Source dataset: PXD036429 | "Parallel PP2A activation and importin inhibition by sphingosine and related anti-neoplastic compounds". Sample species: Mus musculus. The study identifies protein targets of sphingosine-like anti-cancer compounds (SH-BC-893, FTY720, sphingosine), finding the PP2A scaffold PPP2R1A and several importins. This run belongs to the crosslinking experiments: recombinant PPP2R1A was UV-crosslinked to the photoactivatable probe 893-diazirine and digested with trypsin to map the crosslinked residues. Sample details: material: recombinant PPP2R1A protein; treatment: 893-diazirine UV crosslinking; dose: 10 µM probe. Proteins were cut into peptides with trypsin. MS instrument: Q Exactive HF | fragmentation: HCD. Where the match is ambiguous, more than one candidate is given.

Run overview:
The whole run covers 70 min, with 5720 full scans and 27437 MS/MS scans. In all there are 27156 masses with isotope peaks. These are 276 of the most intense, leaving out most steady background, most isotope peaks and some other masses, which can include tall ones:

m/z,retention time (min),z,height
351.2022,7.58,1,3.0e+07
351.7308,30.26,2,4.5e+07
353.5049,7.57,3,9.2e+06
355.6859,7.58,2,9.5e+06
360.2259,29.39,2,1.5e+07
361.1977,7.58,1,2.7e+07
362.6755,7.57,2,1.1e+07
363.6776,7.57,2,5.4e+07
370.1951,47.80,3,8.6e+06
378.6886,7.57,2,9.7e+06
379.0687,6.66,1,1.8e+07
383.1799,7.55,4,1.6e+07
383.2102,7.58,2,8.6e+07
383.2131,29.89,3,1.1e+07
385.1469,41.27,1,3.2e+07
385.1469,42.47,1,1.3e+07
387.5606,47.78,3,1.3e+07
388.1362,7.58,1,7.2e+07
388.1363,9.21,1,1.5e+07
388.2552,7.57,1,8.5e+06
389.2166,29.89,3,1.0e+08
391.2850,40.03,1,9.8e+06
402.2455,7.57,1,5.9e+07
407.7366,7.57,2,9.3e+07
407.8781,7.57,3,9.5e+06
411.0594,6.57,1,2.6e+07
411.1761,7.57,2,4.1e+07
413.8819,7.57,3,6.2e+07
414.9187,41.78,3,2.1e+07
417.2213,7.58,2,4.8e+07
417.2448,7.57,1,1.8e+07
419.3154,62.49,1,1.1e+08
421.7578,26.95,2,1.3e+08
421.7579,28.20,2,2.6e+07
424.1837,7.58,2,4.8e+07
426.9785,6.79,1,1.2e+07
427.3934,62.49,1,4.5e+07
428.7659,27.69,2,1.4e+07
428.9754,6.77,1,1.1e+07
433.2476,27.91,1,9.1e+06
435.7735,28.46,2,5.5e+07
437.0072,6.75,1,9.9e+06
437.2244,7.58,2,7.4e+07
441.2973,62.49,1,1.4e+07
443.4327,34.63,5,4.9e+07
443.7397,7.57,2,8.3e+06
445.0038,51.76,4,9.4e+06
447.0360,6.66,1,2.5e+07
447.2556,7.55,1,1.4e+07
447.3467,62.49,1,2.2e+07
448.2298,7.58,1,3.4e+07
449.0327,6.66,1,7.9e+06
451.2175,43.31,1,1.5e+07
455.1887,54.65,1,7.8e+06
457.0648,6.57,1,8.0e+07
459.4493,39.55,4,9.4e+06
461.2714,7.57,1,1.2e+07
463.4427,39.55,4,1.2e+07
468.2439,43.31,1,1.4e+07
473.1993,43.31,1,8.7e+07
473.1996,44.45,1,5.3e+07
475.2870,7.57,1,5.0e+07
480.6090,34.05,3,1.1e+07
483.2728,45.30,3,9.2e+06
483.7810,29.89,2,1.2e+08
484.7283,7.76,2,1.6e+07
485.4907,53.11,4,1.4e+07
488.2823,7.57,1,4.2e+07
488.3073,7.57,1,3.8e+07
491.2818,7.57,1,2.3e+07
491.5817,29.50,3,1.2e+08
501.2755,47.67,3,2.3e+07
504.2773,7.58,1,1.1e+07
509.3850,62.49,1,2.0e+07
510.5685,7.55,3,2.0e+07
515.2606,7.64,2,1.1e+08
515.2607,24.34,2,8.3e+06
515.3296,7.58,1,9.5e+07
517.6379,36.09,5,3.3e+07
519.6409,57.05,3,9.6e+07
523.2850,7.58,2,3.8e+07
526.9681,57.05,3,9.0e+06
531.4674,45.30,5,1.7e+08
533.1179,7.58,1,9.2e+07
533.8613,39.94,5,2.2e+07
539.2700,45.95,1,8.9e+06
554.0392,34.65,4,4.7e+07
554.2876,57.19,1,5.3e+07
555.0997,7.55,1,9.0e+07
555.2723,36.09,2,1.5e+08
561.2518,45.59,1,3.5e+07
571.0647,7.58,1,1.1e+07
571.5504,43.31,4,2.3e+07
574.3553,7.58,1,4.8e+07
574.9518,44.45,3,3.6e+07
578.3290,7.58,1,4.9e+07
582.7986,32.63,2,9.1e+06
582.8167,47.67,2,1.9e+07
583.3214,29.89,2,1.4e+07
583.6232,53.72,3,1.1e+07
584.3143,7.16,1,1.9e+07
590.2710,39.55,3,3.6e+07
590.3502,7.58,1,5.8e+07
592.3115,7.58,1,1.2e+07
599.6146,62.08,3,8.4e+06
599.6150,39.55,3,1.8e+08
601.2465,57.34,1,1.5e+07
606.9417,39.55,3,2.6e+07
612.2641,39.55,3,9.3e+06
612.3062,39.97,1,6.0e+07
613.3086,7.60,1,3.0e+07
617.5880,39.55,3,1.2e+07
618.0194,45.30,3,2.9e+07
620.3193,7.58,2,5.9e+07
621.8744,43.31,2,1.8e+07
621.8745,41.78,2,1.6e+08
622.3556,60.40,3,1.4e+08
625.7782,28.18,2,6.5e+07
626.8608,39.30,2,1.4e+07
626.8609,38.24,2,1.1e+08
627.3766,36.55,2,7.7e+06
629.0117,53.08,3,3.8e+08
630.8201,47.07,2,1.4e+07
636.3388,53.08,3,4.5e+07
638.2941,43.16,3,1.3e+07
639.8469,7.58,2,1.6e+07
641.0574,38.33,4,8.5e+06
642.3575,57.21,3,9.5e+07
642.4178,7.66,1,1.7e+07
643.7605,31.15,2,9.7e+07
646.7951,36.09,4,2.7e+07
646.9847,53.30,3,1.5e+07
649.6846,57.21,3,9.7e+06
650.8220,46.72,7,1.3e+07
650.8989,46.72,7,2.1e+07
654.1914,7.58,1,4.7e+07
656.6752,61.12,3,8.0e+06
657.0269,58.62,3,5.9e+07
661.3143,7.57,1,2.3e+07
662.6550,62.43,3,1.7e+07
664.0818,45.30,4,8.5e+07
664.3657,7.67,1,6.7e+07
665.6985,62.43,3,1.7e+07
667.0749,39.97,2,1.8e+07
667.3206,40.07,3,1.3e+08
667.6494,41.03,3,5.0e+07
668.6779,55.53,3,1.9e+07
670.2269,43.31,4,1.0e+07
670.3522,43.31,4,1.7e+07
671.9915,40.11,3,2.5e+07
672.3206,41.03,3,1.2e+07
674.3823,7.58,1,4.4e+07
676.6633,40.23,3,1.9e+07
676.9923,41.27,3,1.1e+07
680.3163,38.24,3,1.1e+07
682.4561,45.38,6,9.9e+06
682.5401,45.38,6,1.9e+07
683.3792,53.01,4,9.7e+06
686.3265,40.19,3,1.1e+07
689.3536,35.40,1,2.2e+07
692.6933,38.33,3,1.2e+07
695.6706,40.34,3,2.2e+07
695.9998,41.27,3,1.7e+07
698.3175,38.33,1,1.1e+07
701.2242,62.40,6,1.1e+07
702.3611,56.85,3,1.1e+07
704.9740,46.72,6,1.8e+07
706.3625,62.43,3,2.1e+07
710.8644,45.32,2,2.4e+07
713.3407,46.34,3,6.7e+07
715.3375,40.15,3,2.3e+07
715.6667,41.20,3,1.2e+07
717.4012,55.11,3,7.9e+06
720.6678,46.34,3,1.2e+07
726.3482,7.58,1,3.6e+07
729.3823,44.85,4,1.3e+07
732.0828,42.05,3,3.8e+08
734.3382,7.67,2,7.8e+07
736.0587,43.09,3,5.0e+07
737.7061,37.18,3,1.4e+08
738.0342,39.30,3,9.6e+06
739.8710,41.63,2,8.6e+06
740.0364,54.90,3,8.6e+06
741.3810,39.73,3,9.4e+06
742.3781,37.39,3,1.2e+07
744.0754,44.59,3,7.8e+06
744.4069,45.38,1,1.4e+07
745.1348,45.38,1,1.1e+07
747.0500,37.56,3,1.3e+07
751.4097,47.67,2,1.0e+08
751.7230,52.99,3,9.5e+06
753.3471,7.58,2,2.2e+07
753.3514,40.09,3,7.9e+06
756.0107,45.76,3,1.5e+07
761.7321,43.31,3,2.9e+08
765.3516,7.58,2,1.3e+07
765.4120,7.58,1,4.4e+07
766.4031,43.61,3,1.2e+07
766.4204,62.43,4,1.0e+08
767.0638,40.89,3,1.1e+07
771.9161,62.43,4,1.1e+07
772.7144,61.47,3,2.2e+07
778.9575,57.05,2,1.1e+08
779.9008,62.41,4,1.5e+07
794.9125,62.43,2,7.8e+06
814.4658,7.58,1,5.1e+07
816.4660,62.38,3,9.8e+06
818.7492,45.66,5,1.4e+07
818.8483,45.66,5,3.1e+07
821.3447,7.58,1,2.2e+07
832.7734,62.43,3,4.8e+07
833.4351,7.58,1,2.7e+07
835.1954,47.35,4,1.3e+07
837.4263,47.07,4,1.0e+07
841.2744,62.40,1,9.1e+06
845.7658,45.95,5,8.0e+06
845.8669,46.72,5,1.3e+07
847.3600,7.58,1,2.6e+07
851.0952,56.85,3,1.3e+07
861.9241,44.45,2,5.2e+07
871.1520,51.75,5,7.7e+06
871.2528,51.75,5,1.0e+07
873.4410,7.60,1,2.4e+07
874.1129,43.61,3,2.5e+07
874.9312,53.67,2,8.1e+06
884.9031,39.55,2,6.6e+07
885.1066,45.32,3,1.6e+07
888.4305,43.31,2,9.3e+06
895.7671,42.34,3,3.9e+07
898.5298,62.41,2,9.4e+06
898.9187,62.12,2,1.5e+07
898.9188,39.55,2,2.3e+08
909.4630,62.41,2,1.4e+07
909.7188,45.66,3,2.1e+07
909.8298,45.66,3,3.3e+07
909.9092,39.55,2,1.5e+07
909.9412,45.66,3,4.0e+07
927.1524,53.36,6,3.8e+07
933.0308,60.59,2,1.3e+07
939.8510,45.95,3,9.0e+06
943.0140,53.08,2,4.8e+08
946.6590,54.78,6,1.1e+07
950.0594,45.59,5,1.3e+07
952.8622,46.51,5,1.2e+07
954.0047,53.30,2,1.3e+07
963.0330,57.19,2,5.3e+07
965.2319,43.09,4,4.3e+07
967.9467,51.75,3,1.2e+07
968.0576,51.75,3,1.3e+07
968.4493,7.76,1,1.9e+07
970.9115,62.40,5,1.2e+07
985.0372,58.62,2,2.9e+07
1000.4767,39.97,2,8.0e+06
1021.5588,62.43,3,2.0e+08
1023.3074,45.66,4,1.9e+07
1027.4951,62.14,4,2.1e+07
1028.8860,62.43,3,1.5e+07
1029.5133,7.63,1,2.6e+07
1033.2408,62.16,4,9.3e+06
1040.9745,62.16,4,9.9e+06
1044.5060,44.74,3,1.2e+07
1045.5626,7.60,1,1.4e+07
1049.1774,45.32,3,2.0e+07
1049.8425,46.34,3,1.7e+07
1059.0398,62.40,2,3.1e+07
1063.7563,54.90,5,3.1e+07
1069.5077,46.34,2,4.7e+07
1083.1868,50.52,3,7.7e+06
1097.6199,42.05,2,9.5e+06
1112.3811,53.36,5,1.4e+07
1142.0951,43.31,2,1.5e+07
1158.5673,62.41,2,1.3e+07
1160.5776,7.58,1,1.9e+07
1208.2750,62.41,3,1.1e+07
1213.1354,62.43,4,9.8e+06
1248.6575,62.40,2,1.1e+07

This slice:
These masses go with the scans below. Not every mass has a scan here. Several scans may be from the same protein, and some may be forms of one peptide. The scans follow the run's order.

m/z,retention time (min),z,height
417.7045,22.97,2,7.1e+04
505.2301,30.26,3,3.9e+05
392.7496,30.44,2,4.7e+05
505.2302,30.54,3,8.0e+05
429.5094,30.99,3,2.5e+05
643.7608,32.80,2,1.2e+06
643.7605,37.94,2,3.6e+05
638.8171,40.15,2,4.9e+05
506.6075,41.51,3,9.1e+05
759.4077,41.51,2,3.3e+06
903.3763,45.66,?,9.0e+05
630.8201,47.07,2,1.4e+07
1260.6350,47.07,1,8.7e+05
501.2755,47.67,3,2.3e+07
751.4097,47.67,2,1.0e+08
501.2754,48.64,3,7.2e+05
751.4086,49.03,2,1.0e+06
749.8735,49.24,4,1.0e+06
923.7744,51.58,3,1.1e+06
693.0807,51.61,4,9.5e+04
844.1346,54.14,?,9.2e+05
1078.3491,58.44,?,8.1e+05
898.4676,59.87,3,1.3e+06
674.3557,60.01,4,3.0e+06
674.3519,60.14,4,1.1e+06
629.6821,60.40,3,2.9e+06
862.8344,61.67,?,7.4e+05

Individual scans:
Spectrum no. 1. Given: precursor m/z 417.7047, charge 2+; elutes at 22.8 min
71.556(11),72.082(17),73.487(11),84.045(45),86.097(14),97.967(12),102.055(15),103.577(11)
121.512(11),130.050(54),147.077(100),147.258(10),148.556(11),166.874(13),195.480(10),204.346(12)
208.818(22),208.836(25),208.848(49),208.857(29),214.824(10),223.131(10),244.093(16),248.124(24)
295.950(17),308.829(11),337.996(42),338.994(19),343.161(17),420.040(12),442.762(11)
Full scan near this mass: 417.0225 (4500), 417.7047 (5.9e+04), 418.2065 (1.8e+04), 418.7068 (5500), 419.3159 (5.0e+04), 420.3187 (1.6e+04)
Plausible peptides:
* ENVIMTQ: 80%
* NEVIMTQ: 5%
From: Serine/threonine-protein phosphatase 2A 65 kDa regulatory subunit A alpha isoform (Ppp2r1a, Q76MZ3), if the peptide is right
Marked peaks for the first candidate: immonium V at 72.082; immonium E-H2O at 84.045; immonium L/I at 86.097; a1 at 102.055; y1-NH3 at 130.050; y1 at 147.077; b2 at 244.093; y2 at 248.124; b3 at 343.161

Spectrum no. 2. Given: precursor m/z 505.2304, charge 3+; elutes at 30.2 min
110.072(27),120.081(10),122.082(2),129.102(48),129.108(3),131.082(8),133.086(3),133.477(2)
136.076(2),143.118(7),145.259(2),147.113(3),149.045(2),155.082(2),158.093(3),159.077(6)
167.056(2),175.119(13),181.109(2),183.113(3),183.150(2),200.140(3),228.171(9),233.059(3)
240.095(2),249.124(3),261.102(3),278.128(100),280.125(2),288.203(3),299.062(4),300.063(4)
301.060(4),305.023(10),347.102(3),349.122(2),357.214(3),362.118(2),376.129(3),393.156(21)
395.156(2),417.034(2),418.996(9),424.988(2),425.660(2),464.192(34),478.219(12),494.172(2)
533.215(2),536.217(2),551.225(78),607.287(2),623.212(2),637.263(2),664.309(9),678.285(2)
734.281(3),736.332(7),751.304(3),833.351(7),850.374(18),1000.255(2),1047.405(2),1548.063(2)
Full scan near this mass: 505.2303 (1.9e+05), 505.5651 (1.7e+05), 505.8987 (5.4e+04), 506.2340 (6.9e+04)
Plausible peptides:
* VKEFCENLSADCR: 95%
From: Serine/threonine-protein phosphatase 2A 65 kDa regulatory subunit A alpha isoform (Ppp2r1a, Q76MZ3)
Marked peaks: immonium F at 120.081; int. SA-CO at 131.082; y1-NH3 at 158.093; int. SA at 159.077; y1 at 175.119; b2 at 228.171; int. CE at 233.059; y2-NH3 at 261.102; y2 at 278.128; int. CEN at 347.102; b3 at 357.214; y3-NH3 at 376.129; y3 at 393.156; y4 at 464.192; int. FCEN at 494.172; y5-H2O at 533.215; y5 at 551.225; b5 at 607.287; y6 at 664.309; b6 at 736.332; b7-NH3 at 833.351; b7 at 850.374

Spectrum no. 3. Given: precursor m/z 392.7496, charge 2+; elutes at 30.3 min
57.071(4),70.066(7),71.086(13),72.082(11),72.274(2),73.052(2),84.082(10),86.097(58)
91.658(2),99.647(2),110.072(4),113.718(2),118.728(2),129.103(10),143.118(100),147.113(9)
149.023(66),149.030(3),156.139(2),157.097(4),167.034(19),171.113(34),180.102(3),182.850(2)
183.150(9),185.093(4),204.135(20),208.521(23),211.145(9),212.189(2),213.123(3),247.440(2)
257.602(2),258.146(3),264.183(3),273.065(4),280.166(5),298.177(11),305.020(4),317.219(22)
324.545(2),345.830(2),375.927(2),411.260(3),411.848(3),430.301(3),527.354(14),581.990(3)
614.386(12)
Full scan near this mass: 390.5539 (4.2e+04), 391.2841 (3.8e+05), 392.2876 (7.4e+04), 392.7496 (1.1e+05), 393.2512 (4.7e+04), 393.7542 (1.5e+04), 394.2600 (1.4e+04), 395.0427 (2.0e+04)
Plausible peptides:
* GLSPILGK: 99%
From: Serine/threonine-protein phosphatase 2A 65 kDa regulatory subunit A alpha isoform (Ppp2r1a, Q76MZ3)
Marked peaks: immonium P at 70.066; immonium K-NH3 at 84.082; immonium L/I at 86.097; y1-H2O at 129.103; a2 at 143.118; y1 at 147.113; int. SP-CO at 157.097; b2 at 171.113; int. PI-CO at 183.150; int. SP at 185.093; y2 at 204.135; int. PI at 211.145; b3 at 258.146; y5++ at 264.183; int. LSP-H2O at 280.166; int. LSP at 298.177; y3 at 317.219; int. LSPI at 411.260; y4 at 430.301; y5 at 527.354; y6 at 614.386

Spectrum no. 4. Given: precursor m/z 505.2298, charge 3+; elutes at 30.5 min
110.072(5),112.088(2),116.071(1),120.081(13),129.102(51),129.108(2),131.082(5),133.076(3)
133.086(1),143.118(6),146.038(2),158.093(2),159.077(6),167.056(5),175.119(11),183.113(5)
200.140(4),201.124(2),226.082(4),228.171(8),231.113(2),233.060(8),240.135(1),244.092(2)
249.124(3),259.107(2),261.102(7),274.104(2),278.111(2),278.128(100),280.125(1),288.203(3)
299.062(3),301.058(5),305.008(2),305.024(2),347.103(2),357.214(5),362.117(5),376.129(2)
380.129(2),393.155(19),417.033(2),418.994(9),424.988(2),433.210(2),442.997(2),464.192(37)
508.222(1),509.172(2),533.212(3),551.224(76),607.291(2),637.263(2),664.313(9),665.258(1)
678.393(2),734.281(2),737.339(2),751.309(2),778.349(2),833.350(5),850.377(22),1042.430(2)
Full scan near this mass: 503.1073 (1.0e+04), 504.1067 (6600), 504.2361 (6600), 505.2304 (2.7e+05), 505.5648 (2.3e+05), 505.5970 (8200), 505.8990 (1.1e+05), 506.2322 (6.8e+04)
The same precursor as scan 2 and at about the same time. Recurring here: scan 2's b5, b7, y1, y2, y3, y4, y5 and y6.
Plausible peptides:
* VKEFCENLSADCR: 98%
From: Serine/threonine-protein phosphatase 2A 65 kDa regulatory subunit A alpha isoform (Ppp2r1a, Q76MZ3)
Marked peaks: immonium R-NH3 at 112.088; immonium F at 120.081; int. SA-CO at 131.082; y1-NH3 at 158.093; int. SA at 159.077; y1 at 175.119; int. LS-H2O at 183.113; int. LS at 201.124; int. EN-H2O at 226.082; b2 at 228.171; int. CE at 233.060; int. EN at 244.092; y2-NH3 at 261.102; int. SAD at 274.104; y2 at 278.128; int. CEN at 347.103; b3 at 357.214; int. EFC-H2O at 362.117; y3-NH3 at 376.129; int. EFC at 380.129; y3 at 393.155; y4 at 464.192; int. KEFC at 508.222; int. EFCE at 509.172; y5-H2O at 533.212; y5 at 551.224; b5 at 607.291; y6 at 664.313; y7 at 778.349; b7-NH3 at 833.350; b7 at 850.377

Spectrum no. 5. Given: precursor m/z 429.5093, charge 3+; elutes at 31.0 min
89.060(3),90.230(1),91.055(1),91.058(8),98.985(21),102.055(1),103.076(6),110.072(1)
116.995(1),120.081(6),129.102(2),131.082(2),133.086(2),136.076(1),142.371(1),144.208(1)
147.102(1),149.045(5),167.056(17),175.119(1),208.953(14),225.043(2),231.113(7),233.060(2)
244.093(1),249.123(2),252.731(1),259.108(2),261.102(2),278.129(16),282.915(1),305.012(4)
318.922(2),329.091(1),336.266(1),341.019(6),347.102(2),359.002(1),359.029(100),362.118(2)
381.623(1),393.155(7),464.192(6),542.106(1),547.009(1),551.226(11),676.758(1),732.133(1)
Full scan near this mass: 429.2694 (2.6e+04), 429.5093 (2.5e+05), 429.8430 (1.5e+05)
Relative to scan 4, this peptide measures about 227.16 Da lighter. Shared peaks include that scan's y1, y2, y3, y4 and y5.
Plausible peptides:
* EFCENLSADCR: 99%
From: Serine/threonine-protein phosphatase 2A 65 kDa regulatory subunit A alpha isoform (Ppp2r1a, Q76MZ3)
Marked peaks: a1 at 102.055; immonium F at 120.081; y1 at 175.119; a2 at 249.123; b2-H2O at 259.108; y2-NH3 at 261.102; y2 at 278.129; b3-H2O at 362.118; y3 at 393.155; y4 at 464.192; y5 at 551.226

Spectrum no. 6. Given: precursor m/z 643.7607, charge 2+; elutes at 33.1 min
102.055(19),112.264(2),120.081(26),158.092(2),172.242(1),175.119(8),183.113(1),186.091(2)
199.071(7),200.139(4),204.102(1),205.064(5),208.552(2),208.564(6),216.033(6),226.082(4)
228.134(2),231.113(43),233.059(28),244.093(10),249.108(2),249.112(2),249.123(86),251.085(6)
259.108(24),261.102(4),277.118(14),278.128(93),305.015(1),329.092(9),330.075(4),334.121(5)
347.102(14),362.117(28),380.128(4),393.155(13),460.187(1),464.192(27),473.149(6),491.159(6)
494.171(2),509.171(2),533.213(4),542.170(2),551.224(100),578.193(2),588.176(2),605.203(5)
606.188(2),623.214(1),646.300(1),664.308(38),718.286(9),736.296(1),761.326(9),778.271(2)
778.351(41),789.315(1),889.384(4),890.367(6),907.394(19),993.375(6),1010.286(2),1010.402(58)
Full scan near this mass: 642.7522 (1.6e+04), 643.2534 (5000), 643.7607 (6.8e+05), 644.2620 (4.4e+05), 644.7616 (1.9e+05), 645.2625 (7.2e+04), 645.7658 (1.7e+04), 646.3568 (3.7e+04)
The same neutral mass as scan 5, in a different charge state, but 2 min later. Recurring here: that scan's y1, y2, y3, y4 and y5.
Plausible peptides:
* EFCENLSADCR: 99%
From: Serine/threonine-protein phosphatase 2A 65 kDa regulatory subunit A alpha isoform (Ppp2r1a, Q76MZ3)
Marked peaks: a1 at 102.055; immonium F at 120.081; y1-NH3 at 158.092; y1 at 175.119; int. NL-CO at 200.139; int. CE-CO at 205.064; int. EN-H2O at 226.082; int. NL at 228.134; int. CE at 233.059; int. EN at 244.093; a2 at 249.123; int. FC at 251.085; b2-H2O at 259.108; y2-NH3 at 261.102; b2 at 277.118; y2 at 278.128; int. CEN-H2O at 329.092; int. CEN at 347.102; b3-H2O at 362.117; b3 at 380.128; y3 at 393.155; int. CENL at 460.187; y4 at 464.192; b4-H2O at 491.159; int. FCEN at 494.171; b4 at 509.171; y5-H2O at 533.213; y5 at 551.224; b5-H2O at 605.203; b5-NH3 at 606.188; b5 at 623.214; y6-H2O at 646.300; y6 at 664.308; b6-H2O at 718.286; b6 at 736.296; y7-NH3 at 761.326; y7 at 778.351; y8-H2O at 889.384; y8-NH3 at 890.367; y8 at 907.394; y9-NH3 at 993.375; y9 at 1010.402

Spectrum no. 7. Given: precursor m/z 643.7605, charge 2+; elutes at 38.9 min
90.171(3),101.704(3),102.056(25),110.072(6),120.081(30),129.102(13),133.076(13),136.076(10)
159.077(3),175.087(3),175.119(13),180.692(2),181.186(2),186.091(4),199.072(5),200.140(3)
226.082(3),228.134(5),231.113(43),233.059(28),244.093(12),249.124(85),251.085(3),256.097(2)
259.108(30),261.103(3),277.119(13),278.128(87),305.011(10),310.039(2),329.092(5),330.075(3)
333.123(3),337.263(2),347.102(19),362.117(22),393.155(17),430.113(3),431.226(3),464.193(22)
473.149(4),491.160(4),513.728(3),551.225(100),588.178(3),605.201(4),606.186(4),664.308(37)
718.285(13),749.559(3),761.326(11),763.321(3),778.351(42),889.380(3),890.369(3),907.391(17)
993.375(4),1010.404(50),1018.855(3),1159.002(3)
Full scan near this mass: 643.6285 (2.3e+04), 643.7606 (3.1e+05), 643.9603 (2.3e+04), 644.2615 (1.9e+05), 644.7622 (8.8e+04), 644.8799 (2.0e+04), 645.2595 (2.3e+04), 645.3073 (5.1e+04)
The same neutral mass as scan 5, in a different charge state, but 8 min later. Shared peaks include that scan's y1, y2, y3, y4 and y5.
Plausible peptides:
* EFCENLSADCR: 99%
From: Serine/threonine-protein phosphatase 2A 65 kDa regulatory subunit A alpha isoform (Ppp2r1a, Q76MZ3)
Marked peaks: a1 at 102.056; immonium F at 120.081; int. SA at 159.077; y1 at 175.119; int. NL-CO at 200.140; int. EN-H2O at 226.082; int. NL at 228.134; int. CE at 233.059; int. EN at 244.093; a2 at 249.124; int. FC at 251.085; b2-H2O at 259.108; y2-NH3 at 261.103; b2 at 277.119; y2 at 278.128; int. CEN-H2O at 329.092; int. CEN at 347.102; b3-H2O at 362.117; y3 at 393.155; y4 at 464.193; b4-H2O at 491.160; y5 at 551.225; b5-H2O at 605.201; b5-NH3 at 606.186; y6 at 664.308; b6-H2O at 718.285; y7-NH3 at 761.326; y7 at 778.351; y8-H2O at 889.380; y8-NH3 at 890.369; y8 at 907.391; y9-NH3 at 993.375; y9 at 1010.404

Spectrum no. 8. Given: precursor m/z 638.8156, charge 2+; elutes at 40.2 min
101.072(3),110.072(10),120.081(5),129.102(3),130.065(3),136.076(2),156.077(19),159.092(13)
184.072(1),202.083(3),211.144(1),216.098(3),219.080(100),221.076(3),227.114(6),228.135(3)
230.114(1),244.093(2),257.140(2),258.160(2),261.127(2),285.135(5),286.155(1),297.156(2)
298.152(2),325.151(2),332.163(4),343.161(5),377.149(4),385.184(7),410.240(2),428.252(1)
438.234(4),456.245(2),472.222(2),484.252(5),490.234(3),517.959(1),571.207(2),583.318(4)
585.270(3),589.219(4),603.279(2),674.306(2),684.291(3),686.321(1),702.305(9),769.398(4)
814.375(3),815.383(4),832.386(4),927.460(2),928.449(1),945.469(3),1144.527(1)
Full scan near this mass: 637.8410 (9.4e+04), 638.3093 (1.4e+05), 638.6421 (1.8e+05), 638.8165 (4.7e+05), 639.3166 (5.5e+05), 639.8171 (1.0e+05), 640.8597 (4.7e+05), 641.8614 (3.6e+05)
Plausible peptides:
* ENVIM(ox)TQILPC: 99%
From: Serine/threonine-protein phosphatase 2A 65 kDa regulatory subunit A alpha isoform (Ppp2r1a, Q76MZ3)
Marked peaks: immonium Q at 101.072; int. LP at 211.144; a2 at 216.098; y2 at 219.080; int. TQ at 230.114; b2 at 244.093; int. IM(ox) at 261.127; b3-H2O at 325.151; y3 at 332.163; b3 at 343.161; int. M(ox)TQ at 377.149; a4 at 428.252; b4-H2O at 438.234; b4 at 456.245; int. IM(ox)TQ at 490.234; b5-H2O at 585.270; b5 at 603.279; b6-H2O at 686.321; b7-H2O at 814.375; b7 at 832.386; b8-H2O at 927.460; b8-NH3 at 928.449; b8 at 945.469

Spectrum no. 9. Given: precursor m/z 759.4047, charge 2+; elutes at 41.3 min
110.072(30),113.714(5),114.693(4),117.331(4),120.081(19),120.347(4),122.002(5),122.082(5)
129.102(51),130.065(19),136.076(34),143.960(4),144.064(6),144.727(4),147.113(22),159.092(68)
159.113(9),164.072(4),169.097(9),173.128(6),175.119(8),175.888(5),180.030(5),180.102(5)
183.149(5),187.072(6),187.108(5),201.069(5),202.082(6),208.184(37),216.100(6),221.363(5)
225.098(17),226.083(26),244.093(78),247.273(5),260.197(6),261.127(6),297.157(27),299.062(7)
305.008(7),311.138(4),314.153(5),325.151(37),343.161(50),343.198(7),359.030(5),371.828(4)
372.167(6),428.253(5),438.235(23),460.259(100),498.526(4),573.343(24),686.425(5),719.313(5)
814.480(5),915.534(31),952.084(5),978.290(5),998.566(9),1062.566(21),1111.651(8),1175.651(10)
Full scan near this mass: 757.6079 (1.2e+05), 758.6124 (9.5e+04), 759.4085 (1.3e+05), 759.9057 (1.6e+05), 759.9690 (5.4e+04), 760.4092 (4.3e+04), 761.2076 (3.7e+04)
Relative to scan 8, this peptide measures about 241.18 Da heavier. The peaks in common include that scan's b2 and b3. Moved by the same mass: that scan's y2 to 460.259 (y4 here), y3 to 573.343 (y5 here).
Plausible peptides:
* ENVIM(ox)TQILPCIK: 99%
From: Serine/threonine-protein phosphatase 2A 65 kDa regulatory subunit A alpha isoform (Ppp2r1a, Q76MZ3)
Marked peaks: y1-H2O at 129.102; y1 at 147.113; int. PC at 201.069; a2 at 216.100; b2-H2O at 226.083; b2 at 244.093; y2 at 260.197; int. IM(ox) at 261.127; int. LPC at 314.153; b3-H2O at 325.151; b3 at 343.161; int. TQI at 343.198; b4-H2O at 438.235; y4 at 460.259; y5 at 573.343; y6 at 686.425; y7 at 814.480; y8 at 915.534; y9-CH4SO at 998.566; y9 at 1062.566; y10-CH4SO at 1111.651; y10 at 1175.651

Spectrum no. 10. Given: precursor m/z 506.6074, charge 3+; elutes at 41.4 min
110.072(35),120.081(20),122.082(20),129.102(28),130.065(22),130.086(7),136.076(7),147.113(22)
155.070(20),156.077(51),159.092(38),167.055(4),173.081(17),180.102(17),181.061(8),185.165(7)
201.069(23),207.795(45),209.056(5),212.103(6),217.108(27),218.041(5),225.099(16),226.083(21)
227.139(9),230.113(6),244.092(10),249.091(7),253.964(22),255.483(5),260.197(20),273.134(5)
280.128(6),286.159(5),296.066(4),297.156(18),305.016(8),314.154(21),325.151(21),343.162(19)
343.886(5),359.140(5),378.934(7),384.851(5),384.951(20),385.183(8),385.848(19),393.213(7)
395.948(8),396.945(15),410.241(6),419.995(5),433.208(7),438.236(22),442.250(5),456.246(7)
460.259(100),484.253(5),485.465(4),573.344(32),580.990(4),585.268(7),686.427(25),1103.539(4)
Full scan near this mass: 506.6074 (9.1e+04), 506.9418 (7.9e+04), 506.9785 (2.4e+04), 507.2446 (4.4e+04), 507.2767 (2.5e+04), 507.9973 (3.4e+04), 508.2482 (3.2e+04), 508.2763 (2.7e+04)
Same neutral mass as scan 9, in a different charge state and at about the same time. Shared peaks include that scan's b2, b3, y1, y2, y4, y5 and y6.
Plausible peptides:
* ENVIM(ox)TQILPCIK: 99%
From: Serine/threonine-protein phosphatase 2A 65 kDa regulatory subunit A alpha isoform (Ppp2r1a, Q76MZ3)
Marked peaks: y1-H2O at 129.102; y1-NH3 at 130.086; y1 at 147.113; b2-H2O at 226.083; b2 at 244.092; y2 at 260.197; int. LPC at 314.154; b3-H2O at 325.151; b3 at 343.162; b4-H2O at 438.236; y4-H2O at 442.250; b4 at 456.246; y4 at 460.259; y5 at 573.344; b5-H2O at 585.268; y6 at 686.427

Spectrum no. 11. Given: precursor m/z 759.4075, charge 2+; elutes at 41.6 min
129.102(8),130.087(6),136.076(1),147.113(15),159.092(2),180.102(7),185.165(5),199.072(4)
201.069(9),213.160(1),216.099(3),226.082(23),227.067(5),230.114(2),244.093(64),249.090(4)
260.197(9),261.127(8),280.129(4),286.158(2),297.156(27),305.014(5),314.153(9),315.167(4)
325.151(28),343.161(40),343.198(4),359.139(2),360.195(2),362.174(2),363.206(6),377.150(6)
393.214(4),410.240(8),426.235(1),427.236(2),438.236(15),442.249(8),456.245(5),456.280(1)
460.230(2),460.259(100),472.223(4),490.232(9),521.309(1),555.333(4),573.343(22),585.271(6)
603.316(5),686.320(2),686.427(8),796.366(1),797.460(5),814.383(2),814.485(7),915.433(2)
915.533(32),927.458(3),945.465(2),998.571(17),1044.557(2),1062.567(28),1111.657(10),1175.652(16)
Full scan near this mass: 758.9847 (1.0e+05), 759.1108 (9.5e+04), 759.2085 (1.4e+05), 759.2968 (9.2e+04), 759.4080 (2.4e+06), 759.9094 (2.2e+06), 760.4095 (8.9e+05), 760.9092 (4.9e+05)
The same neutral mass as scan 10, in a different charge state and at about the same time. Shared peaks include scan 10's b2, b3, b4, y1, y2, y4, y5 and y6.
Plausible peptides:
* ENVIM(ox)TQILPCIK: 99%
From: Serine/threonine-protein phosphatase 2A 65 kDa regulatory subunit A alpha isoform (Ppp2r1a, Q76MZ3)
Marked peaks: y1-H2O at 129.102; y1-NH3 at 130.087; y1 at 147.113; int. VI-CO at 185.165; int. PC at 201.069; int. VI at 213.160; a2 at 216.099; b2-H2O at 226.082; b2-NH3 at 227.067; int. TQ at 230.114; b2 at 244.093; int. M(ox)T at 249.090; y2 at 260.197; int. IM(ox) at 261.127; int. LPC at 314.153; a3 at 315.167; b3-H2O at 325.151; b3 at 343.161; int. TQI at 343.198; int. M(ox)TQ-H2O at 359.139; int. VIM(ox) at 360.195; int. IM(ox)T at 362.174; y3 at 363.206; int. M(ox)TQ at 377.150; int. ILPC at 427.236; b4-H2O at 438.236; y4-H2O at 442.249; b4 at 456.245; int. TQIL at 456.280; y4 at 460.259; int. IM(ox)TQ at 490.232; y5 at 573.343; b5-H2O at 585.271; b6-H2O at 686.320; y6 at 686.427; y7-NH3 at 797.460; b7-H2O at 814.383; y7 at 814.485; y8 at 915.533; b8-H2O at 927.458; b8 at 945.465; y9-CH4SO at 998.571; y9-H2O at 1044.557; y9 at 1062.567; y10-CH4SO at 1111.657; y10 at 1175.652

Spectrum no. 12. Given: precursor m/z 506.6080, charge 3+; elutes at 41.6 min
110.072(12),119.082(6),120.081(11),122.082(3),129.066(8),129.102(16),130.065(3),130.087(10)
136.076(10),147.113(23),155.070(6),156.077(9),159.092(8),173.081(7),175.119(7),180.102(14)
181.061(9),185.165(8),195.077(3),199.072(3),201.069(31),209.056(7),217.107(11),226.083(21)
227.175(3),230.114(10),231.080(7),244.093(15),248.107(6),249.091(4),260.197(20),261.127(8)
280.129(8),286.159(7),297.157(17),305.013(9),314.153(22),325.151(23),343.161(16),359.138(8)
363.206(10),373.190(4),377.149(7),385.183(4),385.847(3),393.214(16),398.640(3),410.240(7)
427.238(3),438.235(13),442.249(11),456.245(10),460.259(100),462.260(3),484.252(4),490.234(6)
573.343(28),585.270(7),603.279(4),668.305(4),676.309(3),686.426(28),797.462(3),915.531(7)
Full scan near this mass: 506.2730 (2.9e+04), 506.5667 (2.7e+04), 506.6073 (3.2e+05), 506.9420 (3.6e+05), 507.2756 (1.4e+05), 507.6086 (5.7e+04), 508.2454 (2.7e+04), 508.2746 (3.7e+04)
Same neutral mass as scan 11, at another charge and at about the same time. The peaks in common include that scan's b4, y1, y2, y3, y4, y5, y6 and y8.
Plausible peptides:
* ENVIM(ox)TQILPCIK: 99%
From: Serine/threonine-protein phosphatase 2A 65 kDa regulatory subunit A alpha isoform (Ppp2r1a, Q76MZ3)
Marked peaks: y1-H2O at 129.102; y1-NH3 at 130.087; y1 at 147.113; int. PC at 201.069; b2-H2O at 226.083; int. IL at 227.175; int. TQ at 230.114; int. M(ox)T-H2O at 231.080; b2 at 244.093; int. M(ox)T at 249.091; y2 at 260.197; int. IM(ox) at 261.127; int. LPC at 314.153; b3-H2O at 325.151; b3 at 343.161; int. M(ox)TQ-H2O at 359.138; y3 at 363.206; int. M(ox)TQ at 377.149; int. ILPC at 427.238; b4-H2O at 438.235; y4-H2O at 442.249; b4 at 456.245; y4 at 460.259; int. IM(ox)TQ at 490.234; y5 at 573.343; b5-H2O at 585.270; b5 at 603.279; y6 at 686.426; y7-NH3 at 797.462; y8 at 915.531

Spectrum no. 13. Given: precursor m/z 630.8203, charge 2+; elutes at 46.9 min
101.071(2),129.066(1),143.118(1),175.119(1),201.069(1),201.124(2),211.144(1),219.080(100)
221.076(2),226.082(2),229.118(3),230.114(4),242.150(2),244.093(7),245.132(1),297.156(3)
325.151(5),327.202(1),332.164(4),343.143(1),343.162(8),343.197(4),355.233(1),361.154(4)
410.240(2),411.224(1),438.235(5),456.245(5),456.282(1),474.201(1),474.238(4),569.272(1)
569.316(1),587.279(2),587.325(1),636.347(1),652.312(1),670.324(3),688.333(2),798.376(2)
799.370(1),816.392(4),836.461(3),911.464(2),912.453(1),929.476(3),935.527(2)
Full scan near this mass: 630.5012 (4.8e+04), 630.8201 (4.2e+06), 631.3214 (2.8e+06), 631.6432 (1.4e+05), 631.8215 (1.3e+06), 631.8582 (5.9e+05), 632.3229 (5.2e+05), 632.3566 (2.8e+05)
Relative to scan 8, the neutral mass is about 15.99 Da lighter. Recurring here: that scan's b2, b3, b4, y2 and y3. Shifted by that mass: that scan's b7 to 816.392, b8 to 929.476.
Plausible peptides:
* ENVIMTQILPC: 99%
From: Serine/threonine-protein phosphatase 2A 65 kDa regulatory subunit A alpha isoform (Ppp2r1a, Q76MZ3)
Marked peaks: immonium Q at 101.071; y2-H2O at 201.069; int. LP at 211.144; y2 at 219.080; b2-H2O at 226.082; int. TQ at 230.114; int. QI at 242.150; b2 at 244.093; int. IM at 245.132; b3-H2O at 325.151; int. NVI at 327.202; y3 at 332.164; int. MTQ-H2O at 343.143; b3 at 343.162; int. TQI at 343.197; int. QIL at 355.233; int. MTQ at 361.154; b4-H2O at 438.235; b4 at 456.245; int. TQIL at 456.282; int. IMTQ at 474.238; b5-H2O at 569.272; b6-H2O at 670.324; b6 at 688.333; b7-H2O at 798.376; b7-NH3 at 799.370; b7 at 816.392; b8-H2O at 911.464; b8-NH3 at 912.453; b8 at 929.476

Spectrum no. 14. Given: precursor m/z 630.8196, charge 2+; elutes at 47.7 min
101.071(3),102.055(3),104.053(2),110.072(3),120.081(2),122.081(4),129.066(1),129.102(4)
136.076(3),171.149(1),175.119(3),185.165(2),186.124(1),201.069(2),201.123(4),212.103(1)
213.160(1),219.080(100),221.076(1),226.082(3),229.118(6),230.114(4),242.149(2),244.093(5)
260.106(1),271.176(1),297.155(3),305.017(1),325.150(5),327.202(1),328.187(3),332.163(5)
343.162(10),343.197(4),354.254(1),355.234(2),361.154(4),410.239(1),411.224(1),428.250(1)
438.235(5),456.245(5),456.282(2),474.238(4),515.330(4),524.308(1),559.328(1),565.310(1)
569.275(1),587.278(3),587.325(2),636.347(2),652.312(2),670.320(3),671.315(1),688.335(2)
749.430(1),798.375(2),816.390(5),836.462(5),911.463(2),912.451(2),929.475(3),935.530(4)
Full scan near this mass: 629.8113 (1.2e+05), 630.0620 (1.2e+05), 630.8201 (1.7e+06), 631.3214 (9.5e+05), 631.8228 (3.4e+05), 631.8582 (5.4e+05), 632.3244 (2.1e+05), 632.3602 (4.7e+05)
Same precursor as scan 13. Shared peaks include scan 13's b2, b3, b4, b6, b7, b8, y2 and y3.
Plausible peptides:
* ENVIMTQILPC: 99%
From: Serine/threonine-protein phosphatase 2A 65 kDa regulatory subunit A alpha isoform (Ppp2r1a, Q76MZ3)
Marked peaks: immonium Q at 101.071; a1 at 102.055; immonium M at 104.053; int. VI-CO at 185.165; y2-H2O at 201.069; int. TQ-H2O at 212.103; int. VI at 213.160; y2 at 219.080; b2-H2O at 226.082; int. TQ at 230.114; int. QI at 242.149; b2 at 244.093; b3-H2O at 325.150; int. NVI at 327.202; y3 at 332.163; b3 at 343.162; int. TQI at 343.197; int. QIL at 355.234; int. MTQ at 361.154; a4 at 428.250; b4-H2O at 438.235; b4 at 456.245; int. TQIL at 456.282; int. IMTQ at 474.238; b5-H2O at 569.275; b6-H2O at 670.320; b6 at 688.335; b7-H2O at 798.375; b7 at 816.390; b8-H2O at 911.463; b8-NH3 at 912.451; b8 at 929.475

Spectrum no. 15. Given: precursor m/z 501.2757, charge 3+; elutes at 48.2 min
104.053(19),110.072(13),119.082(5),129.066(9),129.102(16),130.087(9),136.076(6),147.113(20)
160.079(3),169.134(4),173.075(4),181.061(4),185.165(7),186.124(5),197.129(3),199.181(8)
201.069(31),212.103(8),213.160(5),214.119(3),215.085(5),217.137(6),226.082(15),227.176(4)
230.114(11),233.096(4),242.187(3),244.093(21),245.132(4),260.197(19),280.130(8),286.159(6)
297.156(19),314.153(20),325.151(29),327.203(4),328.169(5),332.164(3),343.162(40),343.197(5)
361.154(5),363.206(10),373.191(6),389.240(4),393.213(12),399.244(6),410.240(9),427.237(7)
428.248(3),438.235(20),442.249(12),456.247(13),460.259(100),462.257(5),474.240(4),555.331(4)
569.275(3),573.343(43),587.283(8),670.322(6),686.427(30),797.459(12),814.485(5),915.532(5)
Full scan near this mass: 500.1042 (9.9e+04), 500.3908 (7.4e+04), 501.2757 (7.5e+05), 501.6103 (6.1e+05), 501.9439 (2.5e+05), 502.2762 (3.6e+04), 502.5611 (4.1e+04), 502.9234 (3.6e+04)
Compared with scan 9, this peptide measures about 15.99 Da lighter. Recurring here: scan 9's b3, y1, y2, y4, y5, y6, y7 and y8.
Plausible peptides:
* ENVIMTQILPCIK: 99%
From: Serine/threonine-protein phosphatase 2A 65 kDa regulatory subunit A alpha isoform (Ppp2r1a, Q76MZ3)
Marked peaks: immonium M at 104.053; y1-H2O at 129.102; y1-NH3 at 130.087; y1 at 147.113; int. PC-CO at 173.075; int. VI-CO at 185.165; int. NV-CO at 186.124; int. IL-CO at 199.181; int. PC at 201.069; int. TQ-H2O at 212.103; int. VI at 213.160; int. NV at 214.119; int. MT-H2O at 215.085; int. IM-CO at 217.137; b2-H2O at 226.082; int. IL at 227.176; int. TQ at 230.114; int. MT at 233.096; y2-H2O at 242.187; b2 at 244.093; int. IM at 245.132; y2 at 260.197; int. LPC at 314.153; b3-H2O at 325.151; int. NVI at 327.203; b3 at 343.162; int. TQI at 343.197; int. MTQ at 361.154; y3 at 363.206; int. ILPC at 427.237; a4 at 428.248; b4-H2O at 438.235; y4-H2O at 442.249; b4 at 456.247; y4 at 460.259; int. IMTQ at 474.240; b5-H2O at 569.275; y5 at 573.343; b5 at 587.283; b6-H2O at 670.322; y6 at 686.427; y7-NH3 at 797.459; y7 at 814.485; y8 at 915.532

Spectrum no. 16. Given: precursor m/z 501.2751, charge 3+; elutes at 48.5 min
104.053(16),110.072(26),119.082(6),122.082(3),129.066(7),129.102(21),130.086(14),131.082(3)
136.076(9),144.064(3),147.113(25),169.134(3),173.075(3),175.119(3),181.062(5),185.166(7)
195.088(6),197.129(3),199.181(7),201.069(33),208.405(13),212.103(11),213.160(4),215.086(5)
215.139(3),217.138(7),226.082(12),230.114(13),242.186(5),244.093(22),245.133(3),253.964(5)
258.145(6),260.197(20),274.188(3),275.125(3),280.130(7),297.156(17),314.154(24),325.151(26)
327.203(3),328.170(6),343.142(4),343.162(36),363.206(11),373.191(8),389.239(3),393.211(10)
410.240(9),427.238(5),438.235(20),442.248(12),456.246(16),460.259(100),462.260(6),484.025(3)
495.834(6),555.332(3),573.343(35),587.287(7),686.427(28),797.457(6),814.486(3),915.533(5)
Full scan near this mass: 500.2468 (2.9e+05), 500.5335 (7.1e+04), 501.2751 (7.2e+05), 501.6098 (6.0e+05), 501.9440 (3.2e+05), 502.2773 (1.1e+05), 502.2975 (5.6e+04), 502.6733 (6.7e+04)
Same precursor as scan 15 and at about the same time. Shared peaks include scan 15's y1, y2, y3, y4, y5, y6, y7 and y8.
Plausible peptides:
* ENVIMTQILPCIK: 99%
From: Serine/threonine-protein phosphatase 2A 65 kDa regulatory subunit A alpha isoform (Ppp2r1a, Q76MZ3)
Marked peaks: immonium M at 104.053; y1-H2O at 129.102; y1-NH3 at 130.086; y1 at 147.113; int. PC-CO at 173.075; int. VI-CO at 185.166; int. PC at 201.069; int. TQ-H2O at 212.103; int. VI at 213.160; int. IM-CO at 217.138; b2-H2O at 226.082; int. TQ at 230.114; y2-H2O at 242.186; b2 at 244.093; int. IM at 245.133; y2 at 260.197; int. LPC at 314.154; b3-H2O at 325.151; int. NVI at 327.203; b3 at 343.162; y3 at 363.206; int. ILPC at 427.238; b4-H2O at 438.235; y4-H2O at 442.248; b4 at 456.246; y4 at 460.259; y5 at 573.343; b5 at 587.287; y6 at 686.427; y7-NH3 at 797.457; y7 at 814.486; y8 at 915.533

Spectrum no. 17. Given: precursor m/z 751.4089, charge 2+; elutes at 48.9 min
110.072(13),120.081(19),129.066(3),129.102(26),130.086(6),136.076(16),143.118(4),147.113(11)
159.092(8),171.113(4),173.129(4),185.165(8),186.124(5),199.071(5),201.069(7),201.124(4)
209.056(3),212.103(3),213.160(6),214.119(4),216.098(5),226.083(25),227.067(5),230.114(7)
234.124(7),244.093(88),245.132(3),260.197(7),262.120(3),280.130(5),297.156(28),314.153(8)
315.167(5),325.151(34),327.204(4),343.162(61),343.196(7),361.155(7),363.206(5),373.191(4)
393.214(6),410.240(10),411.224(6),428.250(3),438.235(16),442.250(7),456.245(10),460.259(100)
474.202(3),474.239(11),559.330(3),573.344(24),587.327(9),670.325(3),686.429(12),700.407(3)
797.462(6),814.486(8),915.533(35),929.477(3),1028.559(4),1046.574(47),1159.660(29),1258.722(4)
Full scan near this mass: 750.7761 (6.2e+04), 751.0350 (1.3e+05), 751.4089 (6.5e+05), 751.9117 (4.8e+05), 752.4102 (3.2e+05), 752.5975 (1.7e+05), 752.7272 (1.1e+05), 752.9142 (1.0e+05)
Same neutral mass as scan 16, in a different charge state and at about the same time. The peaks in common include that scan's y1, y2, y3, y4, y5, y6, y7 and y8.
Plausible peptides:
* ENVIMTQILPCIK: 99%
From: Serine/threonine-protein phosphatase 2A 65 kDa regulatory subunit A alpha isoform (Ppp2r1a, Q76MZ3)
Marked peaks: y1-H2O at 129.102; y1-NH3 at 130.086; y1 at 147.113; int. VI-CO at 185.165; int. NV-CO at 186.124; int. PC at 201.069; int. TQ-H2O at 212.103; int. VI at 213.160; int. NV at 214.119; a2 at 216.098; b2-H2O at 226.083; b2-NH3 at 227.067; int. TQ at 230.114; b2 at 244.093; int. IM at 245.132; y2 at 260.197; int. LPC at 314.153; a3 at 315.167; b3-H2O at 325.151; int. NVI at 327.204; b3 at 343.162; int. TQI at 343.196; int. MTQ at 361.155; y3 at 363.206; a4 at 428.250; b4-H2O at 438.235; y4-H2O at 442.250; b4 at 456.245; y4 at 460.259; int. IMTQ at 474.239; y5 at 573.344; b6-H2O at 670.325; y6 at 686.429; y7-NH3 at 797.462; y7 at 814.486; y8 at 915.533; b8 at 929.477; y9-H2O at 1028.559; y9 at 1046.574; y10 at 1159.660; y11 at 1258.722

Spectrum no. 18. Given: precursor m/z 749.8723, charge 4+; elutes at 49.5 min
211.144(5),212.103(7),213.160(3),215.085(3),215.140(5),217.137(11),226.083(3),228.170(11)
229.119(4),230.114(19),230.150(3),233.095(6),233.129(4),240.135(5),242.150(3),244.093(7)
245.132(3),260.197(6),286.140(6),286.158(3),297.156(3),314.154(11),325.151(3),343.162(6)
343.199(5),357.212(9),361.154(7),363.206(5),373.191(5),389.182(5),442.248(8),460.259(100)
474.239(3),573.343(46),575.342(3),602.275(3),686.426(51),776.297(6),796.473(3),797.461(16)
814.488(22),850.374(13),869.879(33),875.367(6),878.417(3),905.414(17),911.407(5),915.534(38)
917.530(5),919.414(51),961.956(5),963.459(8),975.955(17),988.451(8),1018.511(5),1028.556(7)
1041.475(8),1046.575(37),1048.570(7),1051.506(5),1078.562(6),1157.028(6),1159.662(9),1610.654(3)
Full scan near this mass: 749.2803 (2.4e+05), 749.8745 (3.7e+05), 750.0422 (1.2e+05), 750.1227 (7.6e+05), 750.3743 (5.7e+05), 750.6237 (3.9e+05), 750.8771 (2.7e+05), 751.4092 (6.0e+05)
Against scan 2, this peptide measures about 1482.79 Da heavier. Shared peaks include that scan's b2, b3 and b7.
Plausible peptides:
* VKEFCENLSADCRENVIMTQILPCIK: 99%
From: Serine/threonine-protein phosphatase 2A 65 kDa regulatory subunit A alpha isoform (Ppp2r1a, Q76MZ3)
Marked peaks: b2-NH3 at 211.144; int. TQ-H2O at 212.103; int. VI at 213.160; int. MT-H2O at 215.085; int. IM-CO at 217.137; int. EN-H2O at 226.083; b2 at 228.170; int. TQ at 230.114; int. MT at 233.095; int. QI at 242.150; int. EN at 244.093; int. IM at 245.132; y2 at 260.197; int. LPC at 314.154; int. ENV-H2O at 325.151; int. ENV at 343.162; int. TQI at 343.199; b3 at 357.212; int. MTQ at 361.154; y3 at 363.206; y4-H2O at 442.248; y4 at 460.259; int. IMTQ at 474.239; y5 at 573.343; y6 at 686.426; y7-NH3 at 797.461; y7 at 814.488; b7 at 850.374; b15++ at 869.879; y8 at 915.534; b16++ at 919.414; b8 at 963.459; b17++ at 975.955; y9-H2O at 1028.556; b18++ at 1041.475; y9 at 1046.575; y10 at 1159.662

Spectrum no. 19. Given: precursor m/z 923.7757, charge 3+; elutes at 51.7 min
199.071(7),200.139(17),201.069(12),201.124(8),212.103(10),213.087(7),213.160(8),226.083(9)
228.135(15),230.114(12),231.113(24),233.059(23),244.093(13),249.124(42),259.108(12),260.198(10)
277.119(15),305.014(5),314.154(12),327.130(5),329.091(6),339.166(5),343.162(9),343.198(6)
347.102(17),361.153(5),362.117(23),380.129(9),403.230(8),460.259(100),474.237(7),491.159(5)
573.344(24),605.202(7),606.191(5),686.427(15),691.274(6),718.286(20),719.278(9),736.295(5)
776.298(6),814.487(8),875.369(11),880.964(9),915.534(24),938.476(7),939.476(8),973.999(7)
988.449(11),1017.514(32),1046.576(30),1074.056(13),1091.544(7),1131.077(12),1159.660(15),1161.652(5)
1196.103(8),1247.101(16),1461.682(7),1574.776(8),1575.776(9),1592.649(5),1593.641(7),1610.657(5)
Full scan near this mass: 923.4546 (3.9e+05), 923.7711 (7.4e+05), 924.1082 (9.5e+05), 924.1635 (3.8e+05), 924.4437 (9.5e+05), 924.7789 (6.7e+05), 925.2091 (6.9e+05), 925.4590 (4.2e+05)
Against scan 18, the neutral mass is about 227.15 Da lighter. Recurring here: scan 18's y2, y4, y5, y6, y7, y8, y9 and y10. Shifted by that mass: scan 18's b8 to 736.295 (b6 here).
Plausible peptides:
* EFCENLSADCRENVIMTQILPCIK: 99%
From: Serine/threonine-protein phosphatase 2A 65 kDa regulatory subunit A alpha isoform (Ppp2r1a, Q76MZ3)
Marked peaks: int. NL-CO at 200.139; int. PC at 201.069; int. LS at 201.124; int. TQ-H2O at 212.103; int. VI at 213.160; int. EN-H2O at 226.083; int. NL at 228.135; int. TQ at 230.114; int. CE at 233.059; int. EN at 244.093; a2 at 249.124; b2-H2O at 259.108; y2 at 260.198; b2 at 277.119; int. LPC at 314.154; int. CEN-H2O at 329.091; int. ENV at 343.162; int. TQI at 343.198; int. CEN at 347.102; int. MTQ at 361.153; b3-H2O at 362.117; b3 at 380.129; y4 at 460.259; int. IMTQ at 474.237; b4-H2O at 491.159; y5 at 573.344; b5-H2O at 605.202; b5-NH3 at 606.191; y6 at 686.427; b6-H2O at 718.286; b6-NH3 at 719.278; b6 at 736.295; y7 at 814.487; y15++ at 880.964; y8 at 915.534; y16++ at 938.476; y17++ at 973.999; y18++ at 1017.514; y9 at 1046.576; y19++ at 1074.056; y20++ at 1131.077; y10 at 1159.660; y22++ at 1247.101; b14-H2O at 1592.649; b14-NH3 at 1593.641; b14 at 1610.657

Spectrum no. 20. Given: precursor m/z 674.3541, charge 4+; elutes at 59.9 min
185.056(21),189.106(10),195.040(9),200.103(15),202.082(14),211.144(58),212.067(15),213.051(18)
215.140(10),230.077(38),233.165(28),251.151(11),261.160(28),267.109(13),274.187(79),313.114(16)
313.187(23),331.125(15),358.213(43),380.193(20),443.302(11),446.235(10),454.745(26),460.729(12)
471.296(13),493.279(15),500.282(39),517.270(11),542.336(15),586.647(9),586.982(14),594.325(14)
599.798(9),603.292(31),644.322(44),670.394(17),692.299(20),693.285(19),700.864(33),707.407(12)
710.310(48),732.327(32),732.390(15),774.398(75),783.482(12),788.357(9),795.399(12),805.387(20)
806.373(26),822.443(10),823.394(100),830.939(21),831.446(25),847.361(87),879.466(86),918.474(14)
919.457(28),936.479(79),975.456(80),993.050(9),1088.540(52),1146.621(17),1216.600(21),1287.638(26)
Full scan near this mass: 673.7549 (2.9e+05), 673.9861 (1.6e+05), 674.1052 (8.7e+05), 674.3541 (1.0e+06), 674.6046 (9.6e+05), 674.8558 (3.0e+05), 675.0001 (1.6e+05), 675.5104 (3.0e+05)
Plausible peptides:
* DNTIEHLLPLFLAQLKDECPEVR via the M+1 peak: 99%
From: Serine/threonine-protein phosphatase 2A 65 kDa regulatory subunit A alpha isoform (Ppp2r1a, Q76MZ3)
Marked peaks: int. AQ at 200.103; a2 at 202.082; int. LP at 211.144; b2-H2O at 212.067; b2-NH3 at 213.051; int. TI at 215.140; b2 at 230.077; int. LF-CO at 233.165; int. HL at 251.151; int. LF at 261.160; int. EH at 267.109; y2 at 274.187; b3-H2O at 313.114; int. LAQ at 313.187; b3 at 331.125; int. PLF at 358.213; int. IEH at 380.193; int. LPLF at 471.296; int. IEHL at 493.279; y4 at 500.282; b9++ at 517.270; int. PLFLA at 542.336; y15+++ at 586.647; y15+++ iso1 at 586.982; y10-H2O++ at 599.798; y5 at 603.292; y11++ at 644.322; int. PLFLAQ at 670.394; b6-H2O at 692.299; b6-NH3 at 693.285; y12++ at 700.864; b6 at 710.310; y6 at 732.327; y13++ at 774.398; a7 at 795.399; b7-H2O at 805.387; b7-NH3 at 806.373; b7 at 823.394; y14++ at 830.939; y14++ iso1 at 831.446; y7 at 847.361; y15++ at 879.466; b8-H2O at 918.474; b8-NH3 at 919.457; b8 at 936.479; y8 at 975.456; y9 at 1088.540; b10 at 1146.621; y10 at 1216.600; y11 at 1287.638

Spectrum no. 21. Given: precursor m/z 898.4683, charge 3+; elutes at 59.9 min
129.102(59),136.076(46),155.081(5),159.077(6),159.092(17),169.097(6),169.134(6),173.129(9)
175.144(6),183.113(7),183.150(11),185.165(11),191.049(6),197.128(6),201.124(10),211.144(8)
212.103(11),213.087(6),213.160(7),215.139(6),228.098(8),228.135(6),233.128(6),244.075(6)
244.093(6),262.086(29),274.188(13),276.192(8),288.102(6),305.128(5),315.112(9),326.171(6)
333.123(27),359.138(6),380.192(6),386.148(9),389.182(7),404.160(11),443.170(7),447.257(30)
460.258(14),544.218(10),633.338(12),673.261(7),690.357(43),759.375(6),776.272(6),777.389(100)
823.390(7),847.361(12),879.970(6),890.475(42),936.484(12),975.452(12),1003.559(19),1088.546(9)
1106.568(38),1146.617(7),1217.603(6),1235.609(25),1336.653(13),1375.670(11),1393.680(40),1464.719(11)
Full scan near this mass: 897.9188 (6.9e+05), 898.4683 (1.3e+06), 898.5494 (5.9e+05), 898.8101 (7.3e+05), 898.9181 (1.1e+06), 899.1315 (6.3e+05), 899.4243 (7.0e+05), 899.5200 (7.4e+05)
Plausible peptides:
* DNTIEHLLPLFLAQLKDECPEVR: 90%
From: Serine/threonine-protein phosphatase 2A 65 kDa regulatory subunit A alpha isoform (Ppp2r1a, Q76MZ3)
Marked peaks: y2 at 274.188; b7 at 823.390; y7 at 847.361; b8 at 936.484; y8 at 975.452; y9 at 1088.546; b10 at 1146.617

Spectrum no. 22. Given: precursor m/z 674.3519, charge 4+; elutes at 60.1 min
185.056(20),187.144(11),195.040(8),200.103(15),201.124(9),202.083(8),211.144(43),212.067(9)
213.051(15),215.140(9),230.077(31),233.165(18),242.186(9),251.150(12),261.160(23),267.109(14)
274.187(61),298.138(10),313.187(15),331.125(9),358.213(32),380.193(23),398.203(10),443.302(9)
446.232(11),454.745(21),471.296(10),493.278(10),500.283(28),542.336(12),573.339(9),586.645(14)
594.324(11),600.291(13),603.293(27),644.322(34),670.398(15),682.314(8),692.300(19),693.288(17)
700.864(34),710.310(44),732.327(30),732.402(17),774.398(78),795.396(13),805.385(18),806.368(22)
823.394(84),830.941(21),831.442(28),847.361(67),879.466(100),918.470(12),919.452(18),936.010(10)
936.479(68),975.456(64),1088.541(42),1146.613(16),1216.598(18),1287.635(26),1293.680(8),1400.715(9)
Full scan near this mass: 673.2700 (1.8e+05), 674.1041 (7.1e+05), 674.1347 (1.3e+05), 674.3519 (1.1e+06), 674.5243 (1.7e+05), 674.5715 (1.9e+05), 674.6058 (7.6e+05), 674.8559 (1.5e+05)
Plausible peptides:
* DNTIEHLLPLFLAQLKDECPEVR via the M+1 peak: 99%
From: Serine/threonine-protein phosphatase 2A 65 kDa regulatory subunit A alpha isoform (Ppp2r1a, Q76MZ3)
Marked peaks: int. TI-CO at 187.144; int. AQ at 200.103; a2 at 202.083; int. LP at 211.144; b2-H2O at 212.067; b2-NH3 at 213.051; int. TI at 215.140; b2 at 230.077; int. LF-CO at 233.165; int. LK at 242.186; int. HL at 251.150; int. LF at 261.160; int. EH at 267.109; y2 at 274.187; int. LAQ at 313.187; b3 at 331.125; int. PLF at 358.213; int. IEH at 380.193; int. LPLF at 471.296; int. IEHL at 493.278; y4 at 500.283; int. PLFLA at 542.336; y15+++ at 586.645; y10-NH3++ at 600.291; y5 at 603.293; y11++ at 644.322; a6 at 682.314; b6-H2O at 692.300; b6-NH3 at 693.288; y12++ at 700.864; b6 at 710.310; y13++ at 774.398; a7 at 795.396; b7-H2O at 805.385; b7-NH3 at 806.368; b7 at 823.394; y14++ at 830.941; y14++ iso1 at 831.442; y7 at 847.361; y15++ at 879.466; b8-H2O at 918.470; b8-NH3 at 919.452; y16++ at 936.010; b8 at 936.479; y8 at 975.456; y9 at 1088.541; b10 at 1146.613; y10 at 1216.598; y11 at 1287.635; b11 at 1293.680; y12 at 1400.715

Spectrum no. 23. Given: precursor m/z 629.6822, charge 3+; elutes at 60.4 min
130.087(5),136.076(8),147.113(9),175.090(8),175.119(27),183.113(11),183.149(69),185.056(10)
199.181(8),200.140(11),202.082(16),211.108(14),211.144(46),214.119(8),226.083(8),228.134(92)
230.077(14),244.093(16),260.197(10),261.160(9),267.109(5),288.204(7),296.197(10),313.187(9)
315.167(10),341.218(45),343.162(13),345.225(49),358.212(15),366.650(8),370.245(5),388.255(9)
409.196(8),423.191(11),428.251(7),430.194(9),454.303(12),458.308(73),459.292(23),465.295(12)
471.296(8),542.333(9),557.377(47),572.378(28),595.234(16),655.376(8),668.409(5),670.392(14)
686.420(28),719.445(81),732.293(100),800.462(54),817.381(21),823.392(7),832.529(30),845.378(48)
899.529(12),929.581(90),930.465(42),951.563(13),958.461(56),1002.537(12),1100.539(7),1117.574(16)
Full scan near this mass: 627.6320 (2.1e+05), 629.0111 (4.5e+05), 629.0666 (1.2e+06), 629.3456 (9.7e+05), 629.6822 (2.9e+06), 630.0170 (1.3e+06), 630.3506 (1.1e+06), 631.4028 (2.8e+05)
Plausible peptides:
* DNTIEHLLPLFLAQLK with a sodium ion in place of a proton (+21.982 Da); the site is not settled: 90%
From: Serine/threonine-protein phosphatase 2A 65 kDa regulatory subunit A alpha isoform (Ppp2r1a, Q76MZ3)
Marked peaks: y1-NH3 at 130.087; y1 at 147.113; a2 at 202.082; b2 at 230.077; y2 at 260.197; int. LAQ at 313.187; int. PLF at 358.212; b6++ at 366.650; y3-H2O at 370.245; y3 at 388.255; b7++ at 423.191; y4 at 459.292; y8++ at 465.295; int. LPLF at 471.296; int. PLFLA at 542.333; y5 at 572.378; b5 at 595.234; int. PLFLAQ at 670.392; y6 at 719.445; b6 at 732.293; a7 at 817.381; y7 at 832.529; b7 at 845.378; y8 at 929.581; a8 at 930.465; b8 at 958.461

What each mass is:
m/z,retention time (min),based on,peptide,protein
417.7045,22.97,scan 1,ENVIMTQ (uncertain),"Ppp2r1a, if the peptide is right"
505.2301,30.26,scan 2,VKEFCENLSADCR,Ppp2r1a
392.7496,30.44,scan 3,GLSPILGK,Ppp2r1a
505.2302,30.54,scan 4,VKEFCENLSADCR,Ppp2r1a
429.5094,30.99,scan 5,EFCENLSADCR,Ppp2r1a
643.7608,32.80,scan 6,EFCENLSADCR,Ppp2r1a
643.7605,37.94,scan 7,EFCENLSADCR,Ppp2r1a
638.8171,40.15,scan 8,ENVIM(ox)TQILPC,Ppp2r1a
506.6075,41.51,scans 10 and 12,ENVIM(ox)TQILPCIK,Ppp2r1a
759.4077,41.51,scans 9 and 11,ENVIM(ox)TQILPCIK,Ppp2r1a
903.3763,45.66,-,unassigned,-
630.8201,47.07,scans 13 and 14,ENVIMTQILPC,Ppp2r1a
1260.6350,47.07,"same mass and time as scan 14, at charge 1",ENVIMTQILPC,Ppp2r1a
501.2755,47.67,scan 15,ENVIMTQILPCIK,Ppp2r1a
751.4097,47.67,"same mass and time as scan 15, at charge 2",ENVIMTQILPCIK,Ppp2r1a
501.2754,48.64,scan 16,ENVIMTQILPCIK,Ppp2r1a
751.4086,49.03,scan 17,ENVIMTQILPCIK,Ppp2r1a
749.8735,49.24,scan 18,VKEFCENLSADCRENVIMTQILPCIK,Ppp2r1a
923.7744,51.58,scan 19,EFCENLSADCRENVIMTQILPCIK,Ppp2r1a
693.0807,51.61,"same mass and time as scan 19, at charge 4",EFCENLSADCRENVIMTQILPCIK,Ppp2r1a
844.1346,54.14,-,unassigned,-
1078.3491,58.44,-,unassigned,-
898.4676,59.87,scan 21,DNTIEHLLPLFLAQLKDECPEVR,Ppp2r1a
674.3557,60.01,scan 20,DNTIEHLLPLFLAQLKDECPEVR via the M+1 peak,Ppp2r1a
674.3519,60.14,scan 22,DNTIEHLLPLFLAQLKDECPEVR via the M+1 peak,Ppp2r1a
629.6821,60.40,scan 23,DNTIEHLLPLFLAQLK with a sodium ion in place of a proton (+21.982 Da); the site is not settled,Ppp2r1a
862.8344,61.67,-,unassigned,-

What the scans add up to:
- Scans 2, 3, 4, 5, 6, 7, 8, 9, 10, 11, 12, 13, 14, 15, 16, 17, 18, 19, 20, 21, 22 and 23: 9 peptides of Serine/threonine-protein phosphatase 2A 65 kDa regulatory subunit A alpha isoform (Ppp2r1a, Q76MZ3). These scans cover residues 306-331 and 351-381 of its 589 residues. Scan 1 may belong here too.